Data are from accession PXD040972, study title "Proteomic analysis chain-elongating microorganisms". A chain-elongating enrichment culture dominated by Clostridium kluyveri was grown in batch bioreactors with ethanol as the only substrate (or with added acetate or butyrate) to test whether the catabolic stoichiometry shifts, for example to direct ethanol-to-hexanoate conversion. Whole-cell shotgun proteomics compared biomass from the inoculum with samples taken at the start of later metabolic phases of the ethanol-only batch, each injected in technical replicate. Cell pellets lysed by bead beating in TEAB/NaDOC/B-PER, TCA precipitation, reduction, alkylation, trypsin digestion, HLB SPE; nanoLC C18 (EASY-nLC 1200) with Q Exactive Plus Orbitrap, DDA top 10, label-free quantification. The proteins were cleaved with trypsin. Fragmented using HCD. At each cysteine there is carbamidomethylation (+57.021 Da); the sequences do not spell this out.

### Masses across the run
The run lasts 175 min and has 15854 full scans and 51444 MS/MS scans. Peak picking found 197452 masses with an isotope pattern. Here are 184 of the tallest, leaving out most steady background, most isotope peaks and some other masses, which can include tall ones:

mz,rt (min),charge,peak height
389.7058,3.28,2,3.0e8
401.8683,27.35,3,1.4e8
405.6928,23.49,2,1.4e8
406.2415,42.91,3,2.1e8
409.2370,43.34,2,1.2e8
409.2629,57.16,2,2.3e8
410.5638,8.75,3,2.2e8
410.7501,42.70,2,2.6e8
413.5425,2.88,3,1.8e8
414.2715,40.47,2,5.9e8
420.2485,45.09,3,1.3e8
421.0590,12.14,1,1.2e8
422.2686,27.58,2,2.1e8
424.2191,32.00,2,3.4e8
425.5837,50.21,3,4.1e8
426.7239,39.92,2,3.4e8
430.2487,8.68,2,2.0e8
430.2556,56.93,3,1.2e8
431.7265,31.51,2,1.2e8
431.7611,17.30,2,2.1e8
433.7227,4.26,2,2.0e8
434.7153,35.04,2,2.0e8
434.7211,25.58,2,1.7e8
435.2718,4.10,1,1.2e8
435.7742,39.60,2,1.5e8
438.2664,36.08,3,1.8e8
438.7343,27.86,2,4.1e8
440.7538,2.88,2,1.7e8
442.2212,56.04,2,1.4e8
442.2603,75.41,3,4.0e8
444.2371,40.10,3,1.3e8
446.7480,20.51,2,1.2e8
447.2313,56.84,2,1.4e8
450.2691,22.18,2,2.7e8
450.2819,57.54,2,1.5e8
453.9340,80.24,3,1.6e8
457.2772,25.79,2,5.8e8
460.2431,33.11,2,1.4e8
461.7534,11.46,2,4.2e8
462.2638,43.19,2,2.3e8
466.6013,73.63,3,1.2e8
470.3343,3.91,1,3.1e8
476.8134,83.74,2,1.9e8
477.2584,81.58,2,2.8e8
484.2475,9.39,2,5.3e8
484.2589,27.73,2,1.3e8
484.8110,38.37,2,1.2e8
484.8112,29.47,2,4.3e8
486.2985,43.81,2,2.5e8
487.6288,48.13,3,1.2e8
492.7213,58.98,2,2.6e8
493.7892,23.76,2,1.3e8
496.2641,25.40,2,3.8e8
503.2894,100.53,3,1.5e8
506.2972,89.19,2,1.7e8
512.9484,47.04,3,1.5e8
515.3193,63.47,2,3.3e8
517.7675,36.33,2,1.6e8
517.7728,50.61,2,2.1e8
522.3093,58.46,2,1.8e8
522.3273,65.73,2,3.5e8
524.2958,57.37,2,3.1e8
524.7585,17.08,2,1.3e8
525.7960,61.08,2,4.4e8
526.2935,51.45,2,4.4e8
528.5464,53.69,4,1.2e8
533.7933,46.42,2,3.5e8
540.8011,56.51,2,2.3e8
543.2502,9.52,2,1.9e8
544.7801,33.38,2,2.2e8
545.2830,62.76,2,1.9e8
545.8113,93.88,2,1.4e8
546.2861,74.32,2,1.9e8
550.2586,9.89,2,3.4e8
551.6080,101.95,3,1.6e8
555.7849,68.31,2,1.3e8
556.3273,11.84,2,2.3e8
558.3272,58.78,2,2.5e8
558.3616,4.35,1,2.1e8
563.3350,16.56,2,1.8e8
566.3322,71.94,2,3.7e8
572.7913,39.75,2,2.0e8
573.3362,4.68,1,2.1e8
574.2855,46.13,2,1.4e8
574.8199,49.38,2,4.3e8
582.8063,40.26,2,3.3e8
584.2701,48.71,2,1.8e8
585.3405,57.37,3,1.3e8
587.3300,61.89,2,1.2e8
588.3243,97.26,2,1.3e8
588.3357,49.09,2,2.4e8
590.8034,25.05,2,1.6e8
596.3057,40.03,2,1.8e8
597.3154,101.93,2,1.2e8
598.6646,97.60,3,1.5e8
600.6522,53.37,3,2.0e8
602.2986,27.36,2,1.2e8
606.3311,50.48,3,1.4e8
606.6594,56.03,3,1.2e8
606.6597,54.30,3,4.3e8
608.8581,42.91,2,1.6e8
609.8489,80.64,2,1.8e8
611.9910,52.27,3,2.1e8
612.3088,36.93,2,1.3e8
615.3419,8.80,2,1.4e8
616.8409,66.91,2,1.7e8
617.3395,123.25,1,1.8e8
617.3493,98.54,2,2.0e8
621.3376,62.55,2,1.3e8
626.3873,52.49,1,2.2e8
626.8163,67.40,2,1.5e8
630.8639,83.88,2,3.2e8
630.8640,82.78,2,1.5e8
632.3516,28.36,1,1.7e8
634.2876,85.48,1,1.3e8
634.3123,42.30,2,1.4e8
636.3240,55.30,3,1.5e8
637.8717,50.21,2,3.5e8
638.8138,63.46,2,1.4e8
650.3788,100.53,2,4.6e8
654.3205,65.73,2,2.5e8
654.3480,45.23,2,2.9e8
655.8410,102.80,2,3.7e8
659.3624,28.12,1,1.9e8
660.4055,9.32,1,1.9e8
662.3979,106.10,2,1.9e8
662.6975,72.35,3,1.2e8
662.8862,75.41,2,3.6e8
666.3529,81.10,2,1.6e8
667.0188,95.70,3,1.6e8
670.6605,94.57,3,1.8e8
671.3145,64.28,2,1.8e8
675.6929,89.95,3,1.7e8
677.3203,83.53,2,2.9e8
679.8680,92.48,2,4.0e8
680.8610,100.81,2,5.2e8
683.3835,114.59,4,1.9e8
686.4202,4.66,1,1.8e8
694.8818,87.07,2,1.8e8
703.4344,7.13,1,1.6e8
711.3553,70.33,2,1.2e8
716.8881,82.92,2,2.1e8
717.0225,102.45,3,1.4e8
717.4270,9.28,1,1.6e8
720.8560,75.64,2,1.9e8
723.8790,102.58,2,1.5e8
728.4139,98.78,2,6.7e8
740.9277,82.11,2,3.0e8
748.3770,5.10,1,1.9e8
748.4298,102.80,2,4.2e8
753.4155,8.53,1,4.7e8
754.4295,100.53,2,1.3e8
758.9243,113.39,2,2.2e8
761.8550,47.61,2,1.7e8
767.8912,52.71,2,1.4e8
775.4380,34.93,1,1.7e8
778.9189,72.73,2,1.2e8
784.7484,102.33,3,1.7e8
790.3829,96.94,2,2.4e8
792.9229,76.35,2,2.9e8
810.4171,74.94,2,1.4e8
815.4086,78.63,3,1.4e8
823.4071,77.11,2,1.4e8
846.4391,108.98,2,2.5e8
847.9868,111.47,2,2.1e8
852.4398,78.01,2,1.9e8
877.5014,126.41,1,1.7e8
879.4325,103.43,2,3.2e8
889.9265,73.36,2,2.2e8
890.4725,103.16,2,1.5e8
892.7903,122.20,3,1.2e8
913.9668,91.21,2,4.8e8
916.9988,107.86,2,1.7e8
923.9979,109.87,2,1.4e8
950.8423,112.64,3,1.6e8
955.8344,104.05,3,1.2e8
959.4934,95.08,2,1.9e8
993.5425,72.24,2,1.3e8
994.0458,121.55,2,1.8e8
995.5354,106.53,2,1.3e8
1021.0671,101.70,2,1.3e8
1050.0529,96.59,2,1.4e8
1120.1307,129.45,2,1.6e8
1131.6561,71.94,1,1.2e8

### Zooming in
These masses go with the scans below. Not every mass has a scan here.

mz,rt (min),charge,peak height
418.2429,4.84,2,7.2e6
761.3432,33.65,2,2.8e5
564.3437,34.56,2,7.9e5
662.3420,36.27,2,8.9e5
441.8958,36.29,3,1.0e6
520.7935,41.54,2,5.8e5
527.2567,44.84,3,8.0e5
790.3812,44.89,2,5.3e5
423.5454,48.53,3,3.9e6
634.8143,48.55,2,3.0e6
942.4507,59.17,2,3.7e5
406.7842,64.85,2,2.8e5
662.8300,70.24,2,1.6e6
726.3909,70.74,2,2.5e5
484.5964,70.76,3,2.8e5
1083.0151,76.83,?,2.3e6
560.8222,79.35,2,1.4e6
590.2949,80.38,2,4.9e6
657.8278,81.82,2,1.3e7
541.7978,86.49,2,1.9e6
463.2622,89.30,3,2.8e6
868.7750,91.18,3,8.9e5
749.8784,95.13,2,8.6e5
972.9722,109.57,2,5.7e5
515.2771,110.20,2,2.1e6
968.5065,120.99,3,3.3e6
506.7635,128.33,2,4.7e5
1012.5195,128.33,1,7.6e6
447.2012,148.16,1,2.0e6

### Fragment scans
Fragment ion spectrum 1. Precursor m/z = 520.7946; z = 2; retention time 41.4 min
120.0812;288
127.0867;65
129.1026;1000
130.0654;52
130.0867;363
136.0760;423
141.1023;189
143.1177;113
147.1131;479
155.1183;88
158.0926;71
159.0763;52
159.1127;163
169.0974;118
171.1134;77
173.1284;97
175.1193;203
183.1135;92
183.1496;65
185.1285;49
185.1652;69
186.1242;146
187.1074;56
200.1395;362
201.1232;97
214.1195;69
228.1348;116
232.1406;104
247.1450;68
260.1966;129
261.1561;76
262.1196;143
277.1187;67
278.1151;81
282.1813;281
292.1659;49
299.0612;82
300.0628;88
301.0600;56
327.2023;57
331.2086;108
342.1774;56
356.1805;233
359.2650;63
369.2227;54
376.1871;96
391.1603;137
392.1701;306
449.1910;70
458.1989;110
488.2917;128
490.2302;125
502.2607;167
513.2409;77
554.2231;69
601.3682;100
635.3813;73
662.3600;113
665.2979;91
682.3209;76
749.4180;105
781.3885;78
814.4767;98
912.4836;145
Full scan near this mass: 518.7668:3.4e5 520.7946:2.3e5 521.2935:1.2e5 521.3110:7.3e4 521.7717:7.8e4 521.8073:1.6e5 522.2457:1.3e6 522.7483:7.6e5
Peak annotations: y1 +K at 147.11 | y2 +I at 260.20 | y3 +V at 359.27 | y5 +FE at 635.38 | y6 +N at 749.42 | y7 +Y at 912.48 | b2 +KY at 292.17 | b5 +NFE at 682.32 | b6 +V at 781.39 | y1-H2O at 129.10 | y1-NH3 at 130.09 | b5-NH3 at 665.30 | int FEV at 376.19 | int NFE at 391.16 | int NFEV at 490.23 | int YNFE at 554.22 | Imm-F at 120.08 | Imm-Y at 136.08
Assignment: KYNFEVIK, probability 99%

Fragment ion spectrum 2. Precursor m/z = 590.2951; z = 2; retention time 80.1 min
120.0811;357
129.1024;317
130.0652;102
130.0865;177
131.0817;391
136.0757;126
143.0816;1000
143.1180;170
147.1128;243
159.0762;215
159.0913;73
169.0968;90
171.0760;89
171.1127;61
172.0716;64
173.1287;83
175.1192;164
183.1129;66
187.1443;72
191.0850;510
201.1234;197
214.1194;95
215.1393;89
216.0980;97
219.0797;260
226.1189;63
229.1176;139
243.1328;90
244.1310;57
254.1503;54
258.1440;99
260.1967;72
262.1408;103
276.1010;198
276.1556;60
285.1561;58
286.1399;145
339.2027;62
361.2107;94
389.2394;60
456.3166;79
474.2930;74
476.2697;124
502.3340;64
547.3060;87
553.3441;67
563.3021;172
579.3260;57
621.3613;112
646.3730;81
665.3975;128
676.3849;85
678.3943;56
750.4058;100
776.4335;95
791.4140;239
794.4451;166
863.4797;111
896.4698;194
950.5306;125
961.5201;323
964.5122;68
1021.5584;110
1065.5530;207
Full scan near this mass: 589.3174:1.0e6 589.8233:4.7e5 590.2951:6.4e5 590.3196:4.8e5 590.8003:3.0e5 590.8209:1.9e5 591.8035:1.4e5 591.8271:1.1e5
Peak annotations: y1 +K at 147.11 | y2 +E at 276.16 | y3 +L at 389.24 | y4 +S at 476.27 | y5 +S at 563.30 | y6 +I at 676.38 | y7 +D at 791.41 | y9 +GI at 961.52 | b2 +SM at 219.08 | b3 +G at 276.10 | y1-H2O at 129.10 | y1-NH3 at 130.09 | y2-H2O at 258.14 | a2 at 191.09 | int GID at 286.14
Assignment: SMGIDISSLEK, probability 90%

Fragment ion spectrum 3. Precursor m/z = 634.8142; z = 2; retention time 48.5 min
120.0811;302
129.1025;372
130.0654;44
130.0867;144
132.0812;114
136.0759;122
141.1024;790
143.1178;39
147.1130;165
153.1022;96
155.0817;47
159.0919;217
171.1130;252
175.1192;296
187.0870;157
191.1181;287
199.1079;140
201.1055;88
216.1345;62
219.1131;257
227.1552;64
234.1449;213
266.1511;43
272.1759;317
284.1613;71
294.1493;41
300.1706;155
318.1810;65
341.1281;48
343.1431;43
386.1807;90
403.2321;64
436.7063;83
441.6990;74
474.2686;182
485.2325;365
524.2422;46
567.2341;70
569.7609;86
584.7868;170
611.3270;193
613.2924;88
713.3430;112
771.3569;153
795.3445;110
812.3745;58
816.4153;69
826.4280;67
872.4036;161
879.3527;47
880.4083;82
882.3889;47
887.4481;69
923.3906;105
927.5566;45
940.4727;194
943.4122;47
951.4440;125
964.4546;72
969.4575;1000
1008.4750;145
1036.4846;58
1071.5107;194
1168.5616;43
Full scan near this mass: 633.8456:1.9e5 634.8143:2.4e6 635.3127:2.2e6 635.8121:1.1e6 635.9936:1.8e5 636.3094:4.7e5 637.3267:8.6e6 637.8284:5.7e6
Peak annotations: y1 +R at 175.12 | y3 +LD at 403.23 | y4 +A at 474.27 | y5 +H at 611.33 | y6 +C at 771.36 | y6²⁺ at 386.18 | y7 +T at 872.40 | y7²⁺ at 436.71 | y8 +P at 969.46 | y8²⁺ at 485.23 | b2 +IW at 300.17 | y8-H2O at 951.44 | y9-NH3²⁺ at 569.76 | a2 at 272.18 | int PTCHA at 567.23 | Imm-W at 159.09
Assignment: IWPTCHALDR, probability 99%

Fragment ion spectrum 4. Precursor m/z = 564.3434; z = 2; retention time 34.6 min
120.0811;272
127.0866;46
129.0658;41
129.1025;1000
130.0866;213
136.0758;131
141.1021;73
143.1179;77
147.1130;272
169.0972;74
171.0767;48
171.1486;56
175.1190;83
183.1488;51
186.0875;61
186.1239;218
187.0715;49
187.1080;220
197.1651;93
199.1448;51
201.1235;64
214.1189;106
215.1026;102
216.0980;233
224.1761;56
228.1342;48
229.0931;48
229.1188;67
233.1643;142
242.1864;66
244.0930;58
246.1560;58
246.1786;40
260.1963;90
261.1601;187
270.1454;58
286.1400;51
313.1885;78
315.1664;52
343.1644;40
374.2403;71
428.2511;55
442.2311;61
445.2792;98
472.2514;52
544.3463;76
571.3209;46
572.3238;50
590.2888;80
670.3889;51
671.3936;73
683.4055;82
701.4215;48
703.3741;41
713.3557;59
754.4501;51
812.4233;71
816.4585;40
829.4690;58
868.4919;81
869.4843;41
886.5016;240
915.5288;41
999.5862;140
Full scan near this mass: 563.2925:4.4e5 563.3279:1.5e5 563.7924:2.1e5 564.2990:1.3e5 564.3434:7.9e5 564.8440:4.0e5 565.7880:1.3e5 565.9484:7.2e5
Peak annotations: y1 +K at 147.11 | y2 +V at 246.18 | y4 +QA at 445.28 | y5 +V at 544.35 | y8 +VDA at 829.47 | y10 +AV at 999.59 | b7 at 683.41 | y1-H2O at 129.10 | y1-NH3 at 130.09 | y4-NH3 at 428.25
Assignment: KAVVDAVQAVK, probability 95%

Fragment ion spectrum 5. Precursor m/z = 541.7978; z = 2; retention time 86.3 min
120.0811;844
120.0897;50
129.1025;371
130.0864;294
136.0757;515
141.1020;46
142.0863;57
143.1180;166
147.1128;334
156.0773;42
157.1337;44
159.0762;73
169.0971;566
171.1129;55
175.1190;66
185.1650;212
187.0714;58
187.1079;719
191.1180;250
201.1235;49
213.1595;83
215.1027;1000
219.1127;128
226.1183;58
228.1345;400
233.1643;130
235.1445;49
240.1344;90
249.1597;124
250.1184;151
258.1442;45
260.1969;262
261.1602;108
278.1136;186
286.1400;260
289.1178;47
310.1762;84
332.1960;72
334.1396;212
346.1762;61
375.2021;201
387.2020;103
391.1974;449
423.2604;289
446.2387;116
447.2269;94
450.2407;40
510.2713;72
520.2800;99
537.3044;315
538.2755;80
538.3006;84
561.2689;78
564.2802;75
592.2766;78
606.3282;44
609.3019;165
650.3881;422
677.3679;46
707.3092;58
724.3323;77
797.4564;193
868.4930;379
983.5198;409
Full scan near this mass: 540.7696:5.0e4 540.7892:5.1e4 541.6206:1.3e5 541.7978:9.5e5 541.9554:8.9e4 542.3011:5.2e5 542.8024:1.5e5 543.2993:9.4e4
Peak annotations: y1 +K at 147.11 | y2 +I at 260.20 | y3 +Y at 423.26 | y4 +N at 537.30 | y5 +L at 650.39 | y6 +F at 797.46 | y7 +A at 868.49 | y8 +D at 983.52 | b2 +VD at 215.10 | b3 +A at 286.14 | y1-H2O at 129.10 | y1-NH3 at 130.09 | y4-NH3 at 520.28 | a2 at 187.11 | a3 at 258.14 | int DA-CO at 159.08 | int DA at 187.07 | int AF-CO at 191.12 | int AF at 219.11 | int LN at 228.13 | int FL-CO at 233.16 | int NY-CO at 250.12 | int FL at 261.16 | int NY at 278.11 | int AFL at 332.20 | int DAF at 334.14 | int FLN at 375.20 | int LNY at 391.20 | int AFLN at 446.24 | int DAFL at 447.23 | Imm-F at 120.08 | Imm-Y at 136.08
Assignment: VDAFLNYIK, probability 99%

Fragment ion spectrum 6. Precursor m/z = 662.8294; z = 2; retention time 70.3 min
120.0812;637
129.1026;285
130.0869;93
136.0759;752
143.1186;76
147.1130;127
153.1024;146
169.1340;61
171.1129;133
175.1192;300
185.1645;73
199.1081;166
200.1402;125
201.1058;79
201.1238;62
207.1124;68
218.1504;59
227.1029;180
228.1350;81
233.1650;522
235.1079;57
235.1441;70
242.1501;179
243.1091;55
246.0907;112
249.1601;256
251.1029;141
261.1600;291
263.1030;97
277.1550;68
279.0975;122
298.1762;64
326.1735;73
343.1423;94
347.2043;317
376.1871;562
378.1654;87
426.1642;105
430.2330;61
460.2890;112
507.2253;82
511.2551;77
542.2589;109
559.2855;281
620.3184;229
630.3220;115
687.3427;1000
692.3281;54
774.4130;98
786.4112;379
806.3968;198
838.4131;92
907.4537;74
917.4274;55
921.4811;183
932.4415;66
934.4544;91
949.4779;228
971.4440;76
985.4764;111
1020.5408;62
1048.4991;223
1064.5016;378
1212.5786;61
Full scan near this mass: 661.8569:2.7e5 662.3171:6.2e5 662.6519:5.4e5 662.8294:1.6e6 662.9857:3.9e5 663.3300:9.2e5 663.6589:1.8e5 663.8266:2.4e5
Peak annotations: y1 +R at 175.12 | y4 +SVV at 460.29 | y5 +C at 620.32 | y6 +W at 806.40 | y7 +Q at 934.45 | y8 +N at 1048.50 | b2 +LY at 277.16 | y7-NH3 at 917.43 | a2 at 249.16 | Imm-Y at 136.08
Assignment: LYNQWCSVVR, probability 99%

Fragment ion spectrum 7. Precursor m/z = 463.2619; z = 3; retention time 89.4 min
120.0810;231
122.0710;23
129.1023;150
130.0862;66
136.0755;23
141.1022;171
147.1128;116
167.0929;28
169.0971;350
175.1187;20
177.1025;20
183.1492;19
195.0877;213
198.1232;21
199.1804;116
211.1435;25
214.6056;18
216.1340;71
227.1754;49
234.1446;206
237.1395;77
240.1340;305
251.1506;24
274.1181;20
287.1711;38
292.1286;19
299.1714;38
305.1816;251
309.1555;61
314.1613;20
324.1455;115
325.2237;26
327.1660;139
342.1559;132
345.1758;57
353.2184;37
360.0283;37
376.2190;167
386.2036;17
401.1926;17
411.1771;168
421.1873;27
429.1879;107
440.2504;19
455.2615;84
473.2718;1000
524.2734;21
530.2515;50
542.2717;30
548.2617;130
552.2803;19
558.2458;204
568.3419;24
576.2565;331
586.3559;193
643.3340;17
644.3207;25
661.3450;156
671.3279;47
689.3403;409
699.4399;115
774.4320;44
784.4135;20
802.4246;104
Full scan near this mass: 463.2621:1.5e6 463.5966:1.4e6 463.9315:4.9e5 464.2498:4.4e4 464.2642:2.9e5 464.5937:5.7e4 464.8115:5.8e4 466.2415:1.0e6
Peak annotations: y1 +K at 147.11 | y2 +S at 234.14 | y3 +A at 305.18 | y4 +A at 376.22 | y5 +P at 473.27 | y5²⁺ at 237.14 | y6 +L at 586.36 | y7 +I at 699.44 | b2 +HG at 195.09 | b3 +F at 342.16 | b4 +S at 429.19 | b5 +F at 576.26 | b6 +I at 689.34 | b6²⁺ at 345.18 | b7 +I at 802.42 | y1-H2O at 129.10 | y1-NH3 at 130.09 | y2-H2O at 216.13 | y3-H2O at 287.17 | y5-H2O at 455.26 | y6-H2O at 568.34 | b3-H2O at 324.15 | b4-H2O at 411.18 | b5-H2O at 558.25 | b6-H2O at 671.33 | b7-H2O at 784.41 | a2 at 167.09 | a3 at 314.16 | a4 at 401.19 | a5 at 548.26 | a6 at 661.35 | a7 at 774.43 | int PA-CO at 141.10 | int PA at 169.10 | int LP-CO at 183.15 | int II-CO at 199.18 | int LP at 211.14 | int II at 227.18 | int PAA at 240.13 | int GFS-H2O at 274.12 | int GFS at 292.13 | int PAAS at 327.17 | int LPAA at 353.22 | Imm-F at 120.08
Assignment: HGFSFIILPAASK, probability 99%

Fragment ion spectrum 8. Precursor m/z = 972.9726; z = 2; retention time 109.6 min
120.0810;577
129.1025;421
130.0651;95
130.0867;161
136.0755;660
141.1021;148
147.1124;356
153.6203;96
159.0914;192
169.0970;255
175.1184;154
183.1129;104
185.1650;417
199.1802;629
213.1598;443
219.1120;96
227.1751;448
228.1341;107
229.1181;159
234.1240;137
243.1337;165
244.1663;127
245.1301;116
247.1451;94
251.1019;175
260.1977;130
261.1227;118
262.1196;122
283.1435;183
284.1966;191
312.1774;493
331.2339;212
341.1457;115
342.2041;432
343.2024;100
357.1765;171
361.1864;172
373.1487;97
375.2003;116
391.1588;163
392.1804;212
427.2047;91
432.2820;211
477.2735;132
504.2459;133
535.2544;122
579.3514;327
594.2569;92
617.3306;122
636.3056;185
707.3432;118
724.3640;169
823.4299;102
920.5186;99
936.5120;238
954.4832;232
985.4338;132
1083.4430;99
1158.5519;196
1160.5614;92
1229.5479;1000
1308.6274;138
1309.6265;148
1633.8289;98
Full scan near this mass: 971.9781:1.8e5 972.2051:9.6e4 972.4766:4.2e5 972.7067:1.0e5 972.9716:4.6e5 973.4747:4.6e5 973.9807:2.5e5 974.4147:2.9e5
Peak annotations: y1 +K at 147.11 | y2 +L at 260.20 | y3 +A at 331.23 | y4 +T at 432.28 | y5 +F at 579.35 | y8 +NNI at 920.52 | y11 +NNC at 1308.63 | b2 +IL at 227.18 | b3 +D at 342.20 | b5 +YM at 636.31 | y1-H2O at 129.10 | y1-NH3 at 130.09 | a2 at 199.18 | int NIF at 375.20 | int LDY at 392.18 | Imm-F at 120.08 | Imm-Y at 136.08 | y11 13C at 1309.63
Assignment: ILDYMNNCNNIFTALK as its M+1 isotope, probability 98%

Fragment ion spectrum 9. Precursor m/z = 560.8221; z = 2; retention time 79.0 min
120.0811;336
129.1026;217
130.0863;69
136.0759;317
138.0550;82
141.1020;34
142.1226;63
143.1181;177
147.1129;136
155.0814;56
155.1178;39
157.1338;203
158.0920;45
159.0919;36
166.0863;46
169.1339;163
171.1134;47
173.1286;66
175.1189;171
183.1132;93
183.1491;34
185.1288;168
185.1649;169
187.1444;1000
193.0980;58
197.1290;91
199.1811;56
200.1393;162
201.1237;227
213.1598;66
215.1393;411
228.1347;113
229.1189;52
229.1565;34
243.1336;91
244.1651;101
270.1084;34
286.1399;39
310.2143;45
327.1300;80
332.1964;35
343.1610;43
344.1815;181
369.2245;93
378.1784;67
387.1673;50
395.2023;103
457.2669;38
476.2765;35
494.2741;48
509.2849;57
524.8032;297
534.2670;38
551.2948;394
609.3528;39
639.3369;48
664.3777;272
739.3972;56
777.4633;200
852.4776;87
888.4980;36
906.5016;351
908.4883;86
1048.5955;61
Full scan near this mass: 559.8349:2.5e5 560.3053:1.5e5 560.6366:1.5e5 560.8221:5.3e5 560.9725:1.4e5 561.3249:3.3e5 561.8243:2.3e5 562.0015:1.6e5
Peak annotations: y1 +R at 175.12 | y3 +GY at 395.20 | y4 +V at 494.27 | y5 +G at 551.29 | y6 +I at 664.38 | y7 +L at 777.46 | y8 +E at 906.50 | b2 +TL at 215.14 | b3 +E at 344.18 | b4 +L at 457.27 | y1-NH3 at 158.09 | y3-NH3 at 378.18 | y5-NH3 at 534.27 | y8-H2O at 888.50 | b2-H2O at 197.13 | a2 at 187.14 | int IG-CO at 143.12 | int IG at 171.11 | int LE at 243.13 | Imm-Y at 136.08
Assignment: TLELIGVGYR, probability 99%

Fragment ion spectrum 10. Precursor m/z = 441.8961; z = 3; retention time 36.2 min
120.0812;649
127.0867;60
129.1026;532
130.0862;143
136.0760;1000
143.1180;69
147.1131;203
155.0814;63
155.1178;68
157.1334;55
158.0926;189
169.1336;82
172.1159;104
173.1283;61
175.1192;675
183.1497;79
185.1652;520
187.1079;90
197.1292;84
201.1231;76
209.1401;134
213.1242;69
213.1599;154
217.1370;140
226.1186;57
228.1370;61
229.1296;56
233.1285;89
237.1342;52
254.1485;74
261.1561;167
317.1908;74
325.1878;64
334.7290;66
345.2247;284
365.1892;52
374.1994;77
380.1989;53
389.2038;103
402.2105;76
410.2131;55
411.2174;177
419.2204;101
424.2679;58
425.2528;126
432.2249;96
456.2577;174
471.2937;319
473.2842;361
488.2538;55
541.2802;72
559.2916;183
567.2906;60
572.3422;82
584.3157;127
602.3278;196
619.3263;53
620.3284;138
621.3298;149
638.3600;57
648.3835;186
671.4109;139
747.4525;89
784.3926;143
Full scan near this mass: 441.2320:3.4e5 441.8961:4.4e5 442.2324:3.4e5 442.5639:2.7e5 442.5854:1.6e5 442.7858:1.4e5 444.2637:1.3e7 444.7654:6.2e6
Peak annotations: y1 +R at 175.12 | y3 +GL at 345.22 | y4 +Q at 473.28 | y5 +E at 602.33 | b4 at 488.25 | b5 +A at 559.29 | y1-NH3 at 158.09 | y4-NH3 at 456.26 | y5-H2O at 584.32 | b5-H2O at 541.28 | Imm-Y at 136.08
Assignment: KMVEAYEQGLR, probability 99%

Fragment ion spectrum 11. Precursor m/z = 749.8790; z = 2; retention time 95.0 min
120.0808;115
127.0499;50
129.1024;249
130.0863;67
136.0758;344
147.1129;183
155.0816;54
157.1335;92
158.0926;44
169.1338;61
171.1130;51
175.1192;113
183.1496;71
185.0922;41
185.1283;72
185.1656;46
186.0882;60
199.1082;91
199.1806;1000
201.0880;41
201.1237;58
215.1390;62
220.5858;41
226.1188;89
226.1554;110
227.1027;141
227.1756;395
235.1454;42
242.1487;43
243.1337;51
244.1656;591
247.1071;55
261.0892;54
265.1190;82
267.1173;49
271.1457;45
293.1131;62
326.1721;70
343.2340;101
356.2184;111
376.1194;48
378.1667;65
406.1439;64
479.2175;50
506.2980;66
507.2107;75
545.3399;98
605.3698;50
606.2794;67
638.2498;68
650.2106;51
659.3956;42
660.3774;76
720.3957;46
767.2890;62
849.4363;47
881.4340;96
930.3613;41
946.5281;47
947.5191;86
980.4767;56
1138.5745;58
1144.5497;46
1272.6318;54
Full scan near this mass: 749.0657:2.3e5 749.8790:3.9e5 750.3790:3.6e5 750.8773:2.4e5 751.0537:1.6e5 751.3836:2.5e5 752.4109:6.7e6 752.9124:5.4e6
Peak annotations: y1 +K at 147.11 | y2 +P at 244.17 | y3 +V at 343.23 | y4 +Y at 506.30 | y5 +V at 605.37 | y6 +D at 720.40 | y7 +E at 849.44 | y8 +M at 980.48 | b2 +LI at 227.18 | b3 +E at 356.22 | y1-H2O at 129.10 | y1-NH3 at 130.09 | y2-H2O at 226.16 | a2 at 199.18 | int IE-CO at 215.14 | int IE at 243.13 | int ME at 261.09 | int EY-CO at 265.12 | int EY at 293.11 | int MED at 376.12 | int DVY at 378.17 | int EDVY at 507.21 | Imm-Y at 136.08
Assignment: LIEYMEDVYVPK, probability 99%

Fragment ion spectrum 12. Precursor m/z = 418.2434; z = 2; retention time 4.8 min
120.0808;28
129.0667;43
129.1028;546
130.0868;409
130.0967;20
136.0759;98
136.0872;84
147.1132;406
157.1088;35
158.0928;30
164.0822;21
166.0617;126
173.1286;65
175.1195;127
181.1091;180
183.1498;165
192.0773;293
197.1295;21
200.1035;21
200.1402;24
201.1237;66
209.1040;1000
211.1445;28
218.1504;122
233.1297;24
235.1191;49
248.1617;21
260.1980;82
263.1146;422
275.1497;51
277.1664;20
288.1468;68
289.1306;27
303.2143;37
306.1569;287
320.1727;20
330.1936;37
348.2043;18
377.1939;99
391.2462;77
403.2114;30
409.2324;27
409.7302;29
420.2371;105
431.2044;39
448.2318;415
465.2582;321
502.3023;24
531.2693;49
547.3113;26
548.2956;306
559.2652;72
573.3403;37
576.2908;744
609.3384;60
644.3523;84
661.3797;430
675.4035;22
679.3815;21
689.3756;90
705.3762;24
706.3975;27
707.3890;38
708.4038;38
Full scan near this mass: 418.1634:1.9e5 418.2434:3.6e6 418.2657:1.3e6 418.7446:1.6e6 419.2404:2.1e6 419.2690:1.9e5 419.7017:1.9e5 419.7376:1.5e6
Peak annotations: y1 +K at 147.11 | y2 +I at 260.20 | y6 at 679.38 | b2 +RY at 320.17 | b3 +G at 377.19 | b4 +A at 448.23 | b5 +Q at 576.29 | b6 +I at 689.38 | y1-H2O at 129.10 | y1-NH3 at 130.09 | b4-NH3 at 431.20 | b5-NH3 at 559.27 | a4 at 420.24 | a5 at 548.30 | a6 at 661.38 | parent-NH3²⁺ at 409.73 | Imm-Y at 136.08
Assignment: RYGAQIK, probability 99%

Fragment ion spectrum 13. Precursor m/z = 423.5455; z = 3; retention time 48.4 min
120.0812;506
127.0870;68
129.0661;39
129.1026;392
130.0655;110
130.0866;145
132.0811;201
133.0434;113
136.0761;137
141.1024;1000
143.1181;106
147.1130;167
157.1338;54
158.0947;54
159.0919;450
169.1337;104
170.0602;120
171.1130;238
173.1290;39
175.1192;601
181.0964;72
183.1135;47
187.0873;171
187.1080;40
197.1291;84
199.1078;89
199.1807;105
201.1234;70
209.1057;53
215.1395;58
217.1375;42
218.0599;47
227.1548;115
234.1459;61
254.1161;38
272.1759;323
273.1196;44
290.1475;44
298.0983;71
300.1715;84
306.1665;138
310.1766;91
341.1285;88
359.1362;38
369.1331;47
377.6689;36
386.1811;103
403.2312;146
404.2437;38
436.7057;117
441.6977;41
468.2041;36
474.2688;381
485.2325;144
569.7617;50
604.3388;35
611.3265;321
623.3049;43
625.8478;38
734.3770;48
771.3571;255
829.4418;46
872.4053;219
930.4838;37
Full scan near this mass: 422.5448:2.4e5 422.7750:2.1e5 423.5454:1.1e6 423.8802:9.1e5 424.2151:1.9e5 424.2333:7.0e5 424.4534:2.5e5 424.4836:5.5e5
The same neutral mass as scan 3, at another charge and at about the same time. The peaks in common include that scan's y3, y4, y5, y6, y6²⁺, y7, y7²⁺ and y8²⁺.
Peak annotations: y1 +R at 175.12 | y2 +D at 290.15 | y3 +L at 403.23 | y4 +A at 474.27 | y5 +H at 611.33 | y5²⁺ at 306.17 | y6 +C at 771.36 | y6²⁺ at 386.18 | y7 +T at 872.41 | y7²⁺ at 436.71 | y8²⁺ +P at 485.23 | b2 +IW at 300.17 | y1-NH3 at 158.09 | y2-NH3 at 273.12 | y6-NH3²⁺ at 377.67 | y9-NH3²⁺ at 569.76 | a2 at 272.18 | int PTC-H2O at 341.13 | int PTC at 359.14 | int CHA at 369.13 | Imm-C(cam) at 133.04 | Imm-W at 159.09
Assignment: IWPTCHALDR, probability 99%

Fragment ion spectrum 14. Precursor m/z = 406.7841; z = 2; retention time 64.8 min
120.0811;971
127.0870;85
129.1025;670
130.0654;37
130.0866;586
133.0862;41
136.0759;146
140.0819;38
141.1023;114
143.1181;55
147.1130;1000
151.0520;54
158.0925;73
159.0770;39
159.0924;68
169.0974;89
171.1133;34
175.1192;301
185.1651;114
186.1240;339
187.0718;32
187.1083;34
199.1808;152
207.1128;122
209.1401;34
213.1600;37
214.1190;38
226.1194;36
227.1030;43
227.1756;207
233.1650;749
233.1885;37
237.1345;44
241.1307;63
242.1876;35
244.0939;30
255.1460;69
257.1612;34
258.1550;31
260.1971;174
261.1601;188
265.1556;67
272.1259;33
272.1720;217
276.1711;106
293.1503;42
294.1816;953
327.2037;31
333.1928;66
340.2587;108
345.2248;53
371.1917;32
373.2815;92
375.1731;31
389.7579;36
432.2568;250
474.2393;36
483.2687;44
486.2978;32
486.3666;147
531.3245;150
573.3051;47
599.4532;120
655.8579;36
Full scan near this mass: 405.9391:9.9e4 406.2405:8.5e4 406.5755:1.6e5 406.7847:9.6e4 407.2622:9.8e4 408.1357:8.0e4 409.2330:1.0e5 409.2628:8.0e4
Peak annotations: y1 +K at 147.11 | y2 +L at 260.20 | y3 +L at 373.28 | y4 +L at 486.37 | y5 +I at 599.45 | b2 +NV at 214.12 | b3 +I at 327.20 | y1-H2O at 129.10 | y1-NH3 at 130.09 | y2-H2O at 242.19 | a2 at 186.12 | int ILL at 340.26
Assignment: NVILLLK, probability 65%

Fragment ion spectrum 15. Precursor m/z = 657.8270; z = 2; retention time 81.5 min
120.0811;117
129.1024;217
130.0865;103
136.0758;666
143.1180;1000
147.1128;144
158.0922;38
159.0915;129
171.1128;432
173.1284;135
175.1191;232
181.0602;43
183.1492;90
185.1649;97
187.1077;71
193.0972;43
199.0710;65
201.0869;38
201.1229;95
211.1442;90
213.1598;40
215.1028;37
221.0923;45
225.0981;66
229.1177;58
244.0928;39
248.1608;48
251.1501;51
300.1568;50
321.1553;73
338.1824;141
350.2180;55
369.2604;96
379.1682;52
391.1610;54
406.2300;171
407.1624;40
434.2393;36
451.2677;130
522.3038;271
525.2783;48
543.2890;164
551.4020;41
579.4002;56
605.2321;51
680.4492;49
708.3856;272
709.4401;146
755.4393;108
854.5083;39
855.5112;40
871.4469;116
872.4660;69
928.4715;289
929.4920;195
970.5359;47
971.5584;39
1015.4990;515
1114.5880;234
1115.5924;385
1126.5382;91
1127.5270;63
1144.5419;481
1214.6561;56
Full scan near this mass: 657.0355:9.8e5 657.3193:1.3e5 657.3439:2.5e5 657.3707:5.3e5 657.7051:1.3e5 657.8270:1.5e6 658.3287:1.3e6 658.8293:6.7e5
Peak annotations: y1 +R at 175.12 | y2 +Y at 338.18 | y3 +L at 451.27 | y4 +A at 522.30 | y5 +W at 708.39 | y6 +Y at 871.45 | y7 +G at 928.47 | y8 +S at 1015.50 | y9 +E at 1144.54 | b2 +AV at 171.11 | b3 +E at 300.16 | y1-NH3 at 158.09 | y2-NH3 at 321.16 | y3-NH3 at 434.24 | y9-H2O at 1126.54 | a2 at 143.12 | int GY-CO at 193.10 | int VE-CO at 201.12 | int GY at 221.09 | int VE at 229.12 | Imm-Y at 136.08 | Imm-W at 159.09
Assignment: AVESGYWALYR, probability 99%

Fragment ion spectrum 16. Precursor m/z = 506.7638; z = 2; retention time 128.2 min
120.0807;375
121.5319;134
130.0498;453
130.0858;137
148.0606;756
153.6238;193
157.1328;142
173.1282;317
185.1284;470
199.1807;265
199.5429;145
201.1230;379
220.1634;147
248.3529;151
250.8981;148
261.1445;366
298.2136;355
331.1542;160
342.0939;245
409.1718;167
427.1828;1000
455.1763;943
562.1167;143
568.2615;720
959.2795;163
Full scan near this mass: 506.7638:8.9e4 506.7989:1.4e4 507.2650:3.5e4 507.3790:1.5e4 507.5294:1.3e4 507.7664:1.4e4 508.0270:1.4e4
Peak annotations: y1 +E at 148.06 | y2 +I at 261.14 | b3 +(-17.03)-QDD at 342.09 | b4 +I at 455.18 | b5 +L at 568.26 | y1-H2O at 130.05 | a4 at 427.18 | int LA-CO at 157.13 | int LA at 185.13 | int ILA at 298.21
Assignment: (-17.03)-QDDILAIIE, probability 99%

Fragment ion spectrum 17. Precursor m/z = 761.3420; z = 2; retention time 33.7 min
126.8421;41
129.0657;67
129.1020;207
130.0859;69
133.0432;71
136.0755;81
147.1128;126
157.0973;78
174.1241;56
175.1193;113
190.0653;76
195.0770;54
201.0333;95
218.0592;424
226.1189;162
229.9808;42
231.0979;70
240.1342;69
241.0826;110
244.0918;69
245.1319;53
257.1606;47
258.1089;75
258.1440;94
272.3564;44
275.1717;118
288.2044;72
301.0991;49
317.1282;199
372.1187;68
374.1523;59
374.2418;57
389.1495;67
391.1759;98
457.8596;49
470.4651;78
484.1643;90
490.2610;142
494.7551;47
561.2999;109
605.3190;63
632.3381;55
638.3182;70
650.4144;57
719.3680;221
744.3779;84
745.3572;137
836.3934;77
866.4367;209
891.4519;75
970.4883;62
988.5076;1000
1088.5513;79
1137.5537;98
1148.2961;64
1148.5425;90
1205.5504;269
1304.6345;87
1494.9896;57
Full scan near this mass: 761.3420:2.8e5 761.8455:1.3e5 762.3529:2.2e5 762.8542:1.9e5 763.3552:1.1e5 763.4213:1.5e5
Peak annotations: y1 +R at 175.12 | y2 +L at 288.20 | y5 +SET at 605.32 | y8 +SAQ at 891.45 | y9 +P at 988.51 | y9²⁺ at 494.76 | y10 +C at 1148.54 | y11 +G at 1205.55 | y12 +V at 1304.63 | b2 +GC at 218.06 | b3 +V at 317.13 | b4 +G at 374.15 | y9-H2O at 970.49 | a2 at 190.07 | int VG-CO at 129.10 | int VG at 157.10 | int ET at 231.10 | Imm-C(cam) at 133.04
Assignment: GCVGCPSAQSETLR, probability 99%

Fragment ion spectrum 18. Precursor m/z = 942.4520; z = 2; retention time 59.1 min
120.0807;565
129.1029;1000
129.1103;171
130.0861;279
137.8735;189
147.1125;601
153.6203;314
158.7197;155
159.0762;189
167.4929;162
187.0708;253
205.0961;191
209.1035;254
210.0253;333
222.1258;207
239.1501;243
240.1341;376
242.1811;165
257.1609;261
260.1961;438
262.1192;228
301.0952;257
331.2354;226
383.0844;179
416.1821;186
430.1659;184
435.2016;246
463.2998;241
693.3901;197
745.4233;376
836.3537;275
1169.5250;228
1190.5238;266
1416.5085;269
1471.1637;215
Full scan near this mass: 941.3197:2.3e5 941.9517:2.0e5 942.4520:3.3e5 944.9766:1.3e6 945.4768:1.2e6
Peak annotations: y1 +K at 147.11 | y2 +L at 260.20 | y3 +A at 331.24 | y6 +FNT at 693.39 | b2 +KQ at 257.16 | b10 at 1190.52 | y1-H2O at 129.10 | y1-NH3 at 130.09 | b2-H2O at 239.15 | b2-NH3 at 240.13 | Imm-F at 120.08
Assignment: KQNFNDDAEQFNTALK as its M+1 isotope, probability 90%

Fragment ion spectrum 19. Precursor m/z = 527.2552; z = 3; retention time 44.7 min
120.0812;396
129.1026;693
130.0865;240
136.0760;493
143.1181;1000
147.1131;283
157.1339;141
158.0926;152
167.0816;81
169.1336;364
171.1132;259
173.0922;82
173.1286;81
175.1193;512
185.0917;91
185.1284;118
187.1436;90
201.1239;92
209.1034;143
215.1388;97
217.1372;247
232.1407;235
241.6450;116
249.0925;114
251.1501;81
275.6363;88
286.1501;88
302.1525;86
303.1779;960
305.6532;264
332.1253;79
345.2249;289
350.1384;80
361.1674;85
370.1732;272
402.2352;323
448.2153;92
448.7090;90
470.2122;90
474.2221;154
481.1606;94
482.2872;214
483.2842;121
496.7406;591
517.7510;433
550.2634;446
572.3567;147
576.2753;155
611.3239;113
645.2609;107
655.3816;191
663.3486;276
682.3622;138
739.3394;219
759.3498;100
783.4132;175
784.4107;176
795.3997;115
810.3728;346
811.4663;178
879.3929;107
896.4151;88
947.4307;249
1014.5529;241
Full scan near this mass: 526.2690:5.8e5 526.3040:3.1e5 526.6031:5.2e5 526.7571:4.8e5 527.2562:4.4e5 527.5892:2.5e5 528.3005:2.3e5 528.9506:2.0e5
Peak annotations: y1 +R at 175.12 | y2 +Q at 303.18 | y5 +TGD at 576.28 | y6 +Y at 739.34 | y6²⁺ at 370.17 | y7 +A at 810.37 | y8 +H at 947.43 | y8²⁺ at 474.22 | b2 +GL at 171.11 | y1-NH3 at 158.09 | y2-NH3 at 286.15 | y6-H2O²⁺ at 361.17 | a2 at 143.12 | int M(+15.99)TT-H2O at 332.13 | int M(+15.99)TT at 350.14 | Imm-Y at 136.08
Assignment: GLM(+15.99)TTIHAYTGDQR, probability 99%

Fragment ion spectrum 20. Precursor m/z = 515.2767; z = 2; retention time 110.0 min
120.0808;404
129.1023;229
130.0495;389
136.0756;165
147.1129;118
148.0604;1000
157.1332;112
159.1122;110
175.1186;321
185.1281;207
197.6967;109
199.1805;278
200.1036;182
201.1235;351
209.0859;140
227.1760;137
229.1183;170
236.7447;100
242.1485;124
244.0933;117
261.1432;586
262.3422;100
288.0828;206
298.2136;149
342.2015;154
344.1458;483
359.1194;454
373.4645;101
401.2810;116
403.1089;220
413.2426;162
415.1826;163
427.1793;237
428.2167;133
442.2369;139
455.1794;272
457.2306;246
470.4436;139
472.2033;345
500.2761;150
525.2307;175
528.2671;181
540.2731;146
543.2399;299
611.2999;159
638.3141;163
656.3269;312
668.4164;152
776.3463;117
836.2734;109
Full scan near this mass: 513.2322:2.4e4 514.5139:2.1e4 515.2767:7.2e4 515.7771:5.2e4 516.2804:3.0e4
Relative to scan 16, this peptide measures about 17.03 Da heavier. Recurring here: scan 16's y1 and y2. Moved by the same mass: scan 16's b3 to 359.12, b4 to 472.20.
Peak annotations: y1 +E at 148.06 | y2 +I at 261.14 | b2 +QD at 244.09 | b3 +D at 359.12 | b4 +I at 472.20 | b6 +LA at 656.33 | y1-H2O at 130.05 | b4-NH3 at 455.18 | b6-H2O at 638.31 | int ILA at 298.21 | int DIL at 342.20 | int DDI at 344.15 | int DILA at 413.24 | int DDIL at 457.23
Assignment: QDDILAIIE, probability 90%; QDDIALIIE, probability 5%
Two adjacent residues could be the other way round.

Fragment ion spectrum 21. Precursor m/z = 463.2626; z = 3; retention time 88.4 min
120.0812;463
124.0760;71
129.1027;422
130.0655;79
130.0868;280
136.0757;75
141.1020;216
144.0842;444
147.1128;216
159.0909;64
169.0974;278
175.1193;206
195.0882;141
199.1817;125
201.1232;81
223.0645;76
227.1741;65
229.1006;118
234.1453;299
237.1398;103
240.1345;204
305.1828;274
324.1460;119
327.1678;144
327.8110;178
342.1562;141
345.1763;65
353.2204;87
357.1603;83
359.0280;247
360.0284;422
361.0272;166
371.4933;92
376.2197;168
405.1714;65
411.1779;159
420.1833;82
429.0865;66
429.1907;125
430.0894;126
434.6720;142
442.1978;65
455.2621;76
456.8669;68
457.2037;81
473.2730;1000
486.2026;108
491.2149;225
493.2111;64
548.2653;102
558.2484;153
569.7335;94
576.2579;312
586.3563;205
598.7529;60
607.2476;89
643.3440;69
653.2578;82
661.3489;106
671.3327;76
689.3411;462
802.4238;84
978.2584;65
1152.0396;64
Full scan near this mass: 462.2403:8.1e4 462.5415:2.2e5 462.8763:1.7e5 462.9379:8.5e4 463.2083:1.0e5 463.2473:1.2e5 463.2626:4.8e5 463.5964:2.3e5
The same precursor as scan 7. The peaks in common include that scan's b7, y1, y2, y3, y4, y5, y5²⁺ and y6.
Peak annotations: y1 +K at 147.11 | y2 +S at 234.15 | y3 +A at 305.18 | y4 +A at 376.22 | y5 +P at 473.27 | y5²⁺ at 237.14 | y6 +L at 586.36 | b2 +HG at 195.09 | b3 +F at 342.16 | b4 +S at 429.19 | b5 +F at 576.26 | b6 +I at 689.34 | b6²⁺ at 345.18 | b7 +I at 802.42 | y1-H2O at 129.10 | y1-NH3 at 130.09 | y5-H2O at 455.26 | b3-H2O at 324.15 | b4-H2O at 411.18 | b5-H2O at 558.25 | b6-H2O at 671.33 | a5 at 548.27 | a6 at 661.35 | int PA-CO at 141.10 | int PA at 169.10 | int II-CO at 199.18 | int II at 227.17 | int PAA at 240.13 | int PAAS at 327.17 | int LPAA at 353.22 | Imm-F at 120.08
Assignment: HGFSFIILPAASK, probability 99%

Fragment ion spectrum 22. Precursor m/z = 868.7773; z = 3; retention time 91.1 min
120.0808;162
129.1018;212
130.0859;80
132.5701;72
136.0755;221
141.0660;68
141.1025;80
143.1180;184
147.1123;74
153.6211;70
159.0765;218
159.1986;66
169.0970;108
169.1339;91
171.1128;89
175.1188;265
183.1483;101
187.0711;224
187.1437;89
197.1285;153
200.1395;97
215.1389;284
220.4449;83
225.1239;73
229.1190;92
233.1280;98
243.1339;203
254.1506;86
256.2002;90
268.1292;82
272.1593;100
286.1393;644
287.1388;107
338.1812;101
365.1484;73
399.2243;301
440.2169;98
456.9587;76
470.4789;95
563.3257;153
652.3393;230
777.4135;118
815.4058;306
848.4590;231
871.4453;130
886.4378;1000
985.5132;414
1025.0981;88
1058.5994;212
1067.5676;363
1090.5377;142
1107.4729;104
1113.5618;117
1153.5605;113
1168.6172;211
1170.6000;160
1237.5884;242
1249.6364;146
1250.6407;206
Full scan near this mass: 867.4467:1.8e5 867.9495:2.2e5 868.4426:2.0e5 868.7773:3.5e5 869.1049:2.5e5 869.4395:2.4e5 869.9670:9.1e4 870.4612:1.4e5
Peak annotations: y1 +R at 175.12 | y2 +Y at 338.18 | y5 +NSI at 652.34 | y6 +Y at 815.41 | y7 +A at 886.44 | y8 +V at 985.51 | y9 +Q at 1113.56 | y10 +G at 1170.60 | b2 +DA at 187.07 | b3 +V at 286.14 | b4 +L at 399.22 | b7 +IQH at 777.41 | b8 +A at 848.46 | b10 +PI at 1058.60 | y10-NH3 at 1153.56 | b3-H2O at 268.13 | a2 at 159.08 | int AP-CO at 141.10 | int AV-CO at 143.12 | int AP at 169.10 | int AV at 171.11 | Imm-Y at 136.08
Assignment: DAVLIQHAPIGCGTGQVAYNSIYR as its M+1 isotope, probability 99%

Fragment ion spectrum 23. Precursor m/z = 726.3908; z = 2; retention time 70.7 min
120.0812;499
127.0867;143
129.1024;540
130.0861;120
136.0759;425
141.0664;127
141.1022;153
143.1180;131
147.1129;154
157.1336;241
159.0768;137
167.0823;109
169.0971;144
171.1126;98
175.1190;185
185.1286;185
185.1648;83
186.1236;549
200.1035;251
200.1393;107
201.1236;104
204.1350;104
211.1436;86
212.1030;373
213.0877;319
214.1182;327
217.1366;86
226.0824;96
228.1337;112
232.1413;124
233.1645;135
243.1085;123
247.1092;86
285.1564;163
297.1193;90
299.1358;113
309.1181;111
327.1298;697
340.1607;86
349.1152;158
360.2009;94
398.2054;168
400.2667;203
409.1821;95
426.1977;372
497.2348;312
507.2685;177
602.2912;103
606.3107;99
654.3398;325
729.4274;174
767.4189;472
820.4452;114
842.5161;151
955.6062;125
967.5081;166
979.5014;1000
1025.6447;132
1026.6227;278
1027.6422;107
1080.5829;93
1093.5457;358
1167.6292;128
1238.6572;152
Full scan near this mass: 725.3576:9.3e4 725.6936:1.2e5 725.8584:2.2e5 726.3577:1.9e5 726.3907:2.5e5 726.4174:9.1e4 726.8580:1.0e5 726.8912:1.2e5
Peak annotations: y1 +K at 147.11 | y5 at 606.31 | y6²⁺ +L at 360.20 | y7 +T at 820.45 | y8 +F at 967.51 | y9 +L at 1080.58 | y10 +S at 1167.63 | y11 +A at 1238.66 | b2 +NV at 214.12 | b3 +A at 285.16 | y1-H2O at 129.10 | y1-NH3 at 130.09 | a2 at 186.12 | Imm-F at 120.08
Assignment: NVASLFTLSEDKK, probability 99%
Looks chimeric with: GTAQNPDIFFQGR (2+, m/z 725.86): b2 at 159.08 | y1 at 175.12 | y2 at 232.14 | y4 at 507.27 | y5 at 654.34 | y6 at 767.42 | y8 at 979.50 | y9 at 1093.55

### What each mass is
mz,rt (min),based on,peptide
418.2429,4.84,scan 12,RYGAQIK
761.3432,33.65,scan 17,GCVGCPSAQSETLR
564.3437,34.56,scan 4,KAVVDAVQAVK
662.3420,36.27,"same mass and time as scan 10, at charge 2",KMVEAYEQGLR
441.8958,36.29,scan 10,KMVEAYEQGLR
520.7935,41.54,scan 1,KYNFEVIK
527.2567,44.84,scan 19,GLM(+15.99)TTIHAYTGDQR
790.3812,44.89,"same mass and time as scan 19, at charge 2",GLM(+15.99)TTIHAYTGDQR
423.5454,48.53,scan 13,IWPTCHALDR
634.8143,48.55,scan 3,IWPTCHALDR
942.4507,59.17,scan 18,KQNFNDDAEQFNTALK as its M+1 isotope
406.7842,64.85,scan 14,NVILLLK (uncertain)
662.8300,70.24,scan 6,LYNQWCSVVR
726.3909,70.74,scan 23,NVASLFTLSEDKK
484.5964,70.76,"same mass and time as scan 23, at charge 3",NVASLFTLSEDKK
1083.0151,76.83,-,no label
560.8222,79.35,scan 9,TLELIGVGYR
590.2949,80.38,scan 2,SMGIDISSLEK
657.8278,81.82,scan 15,AVESGYWALYR
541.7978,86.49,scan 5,VDAFLNYIK
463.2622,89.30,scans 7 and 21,HGFSFIILPAASK
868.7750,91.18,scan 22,DAVLIQHAPIGCGTGQVAYNSIYR as its M+1 isotope
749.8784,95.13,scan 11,LIEYMEDVYVPK
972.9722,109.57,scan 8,ILDYMNNCNNIFTALK as its M+1 isotope
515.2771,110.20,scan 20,QDDILAIIE
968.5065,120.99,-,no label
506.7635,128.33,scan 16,(-17.03)-QDDILAIIE
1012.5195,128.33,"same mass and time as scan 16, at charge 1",(-17.03)-QDDILAIIE
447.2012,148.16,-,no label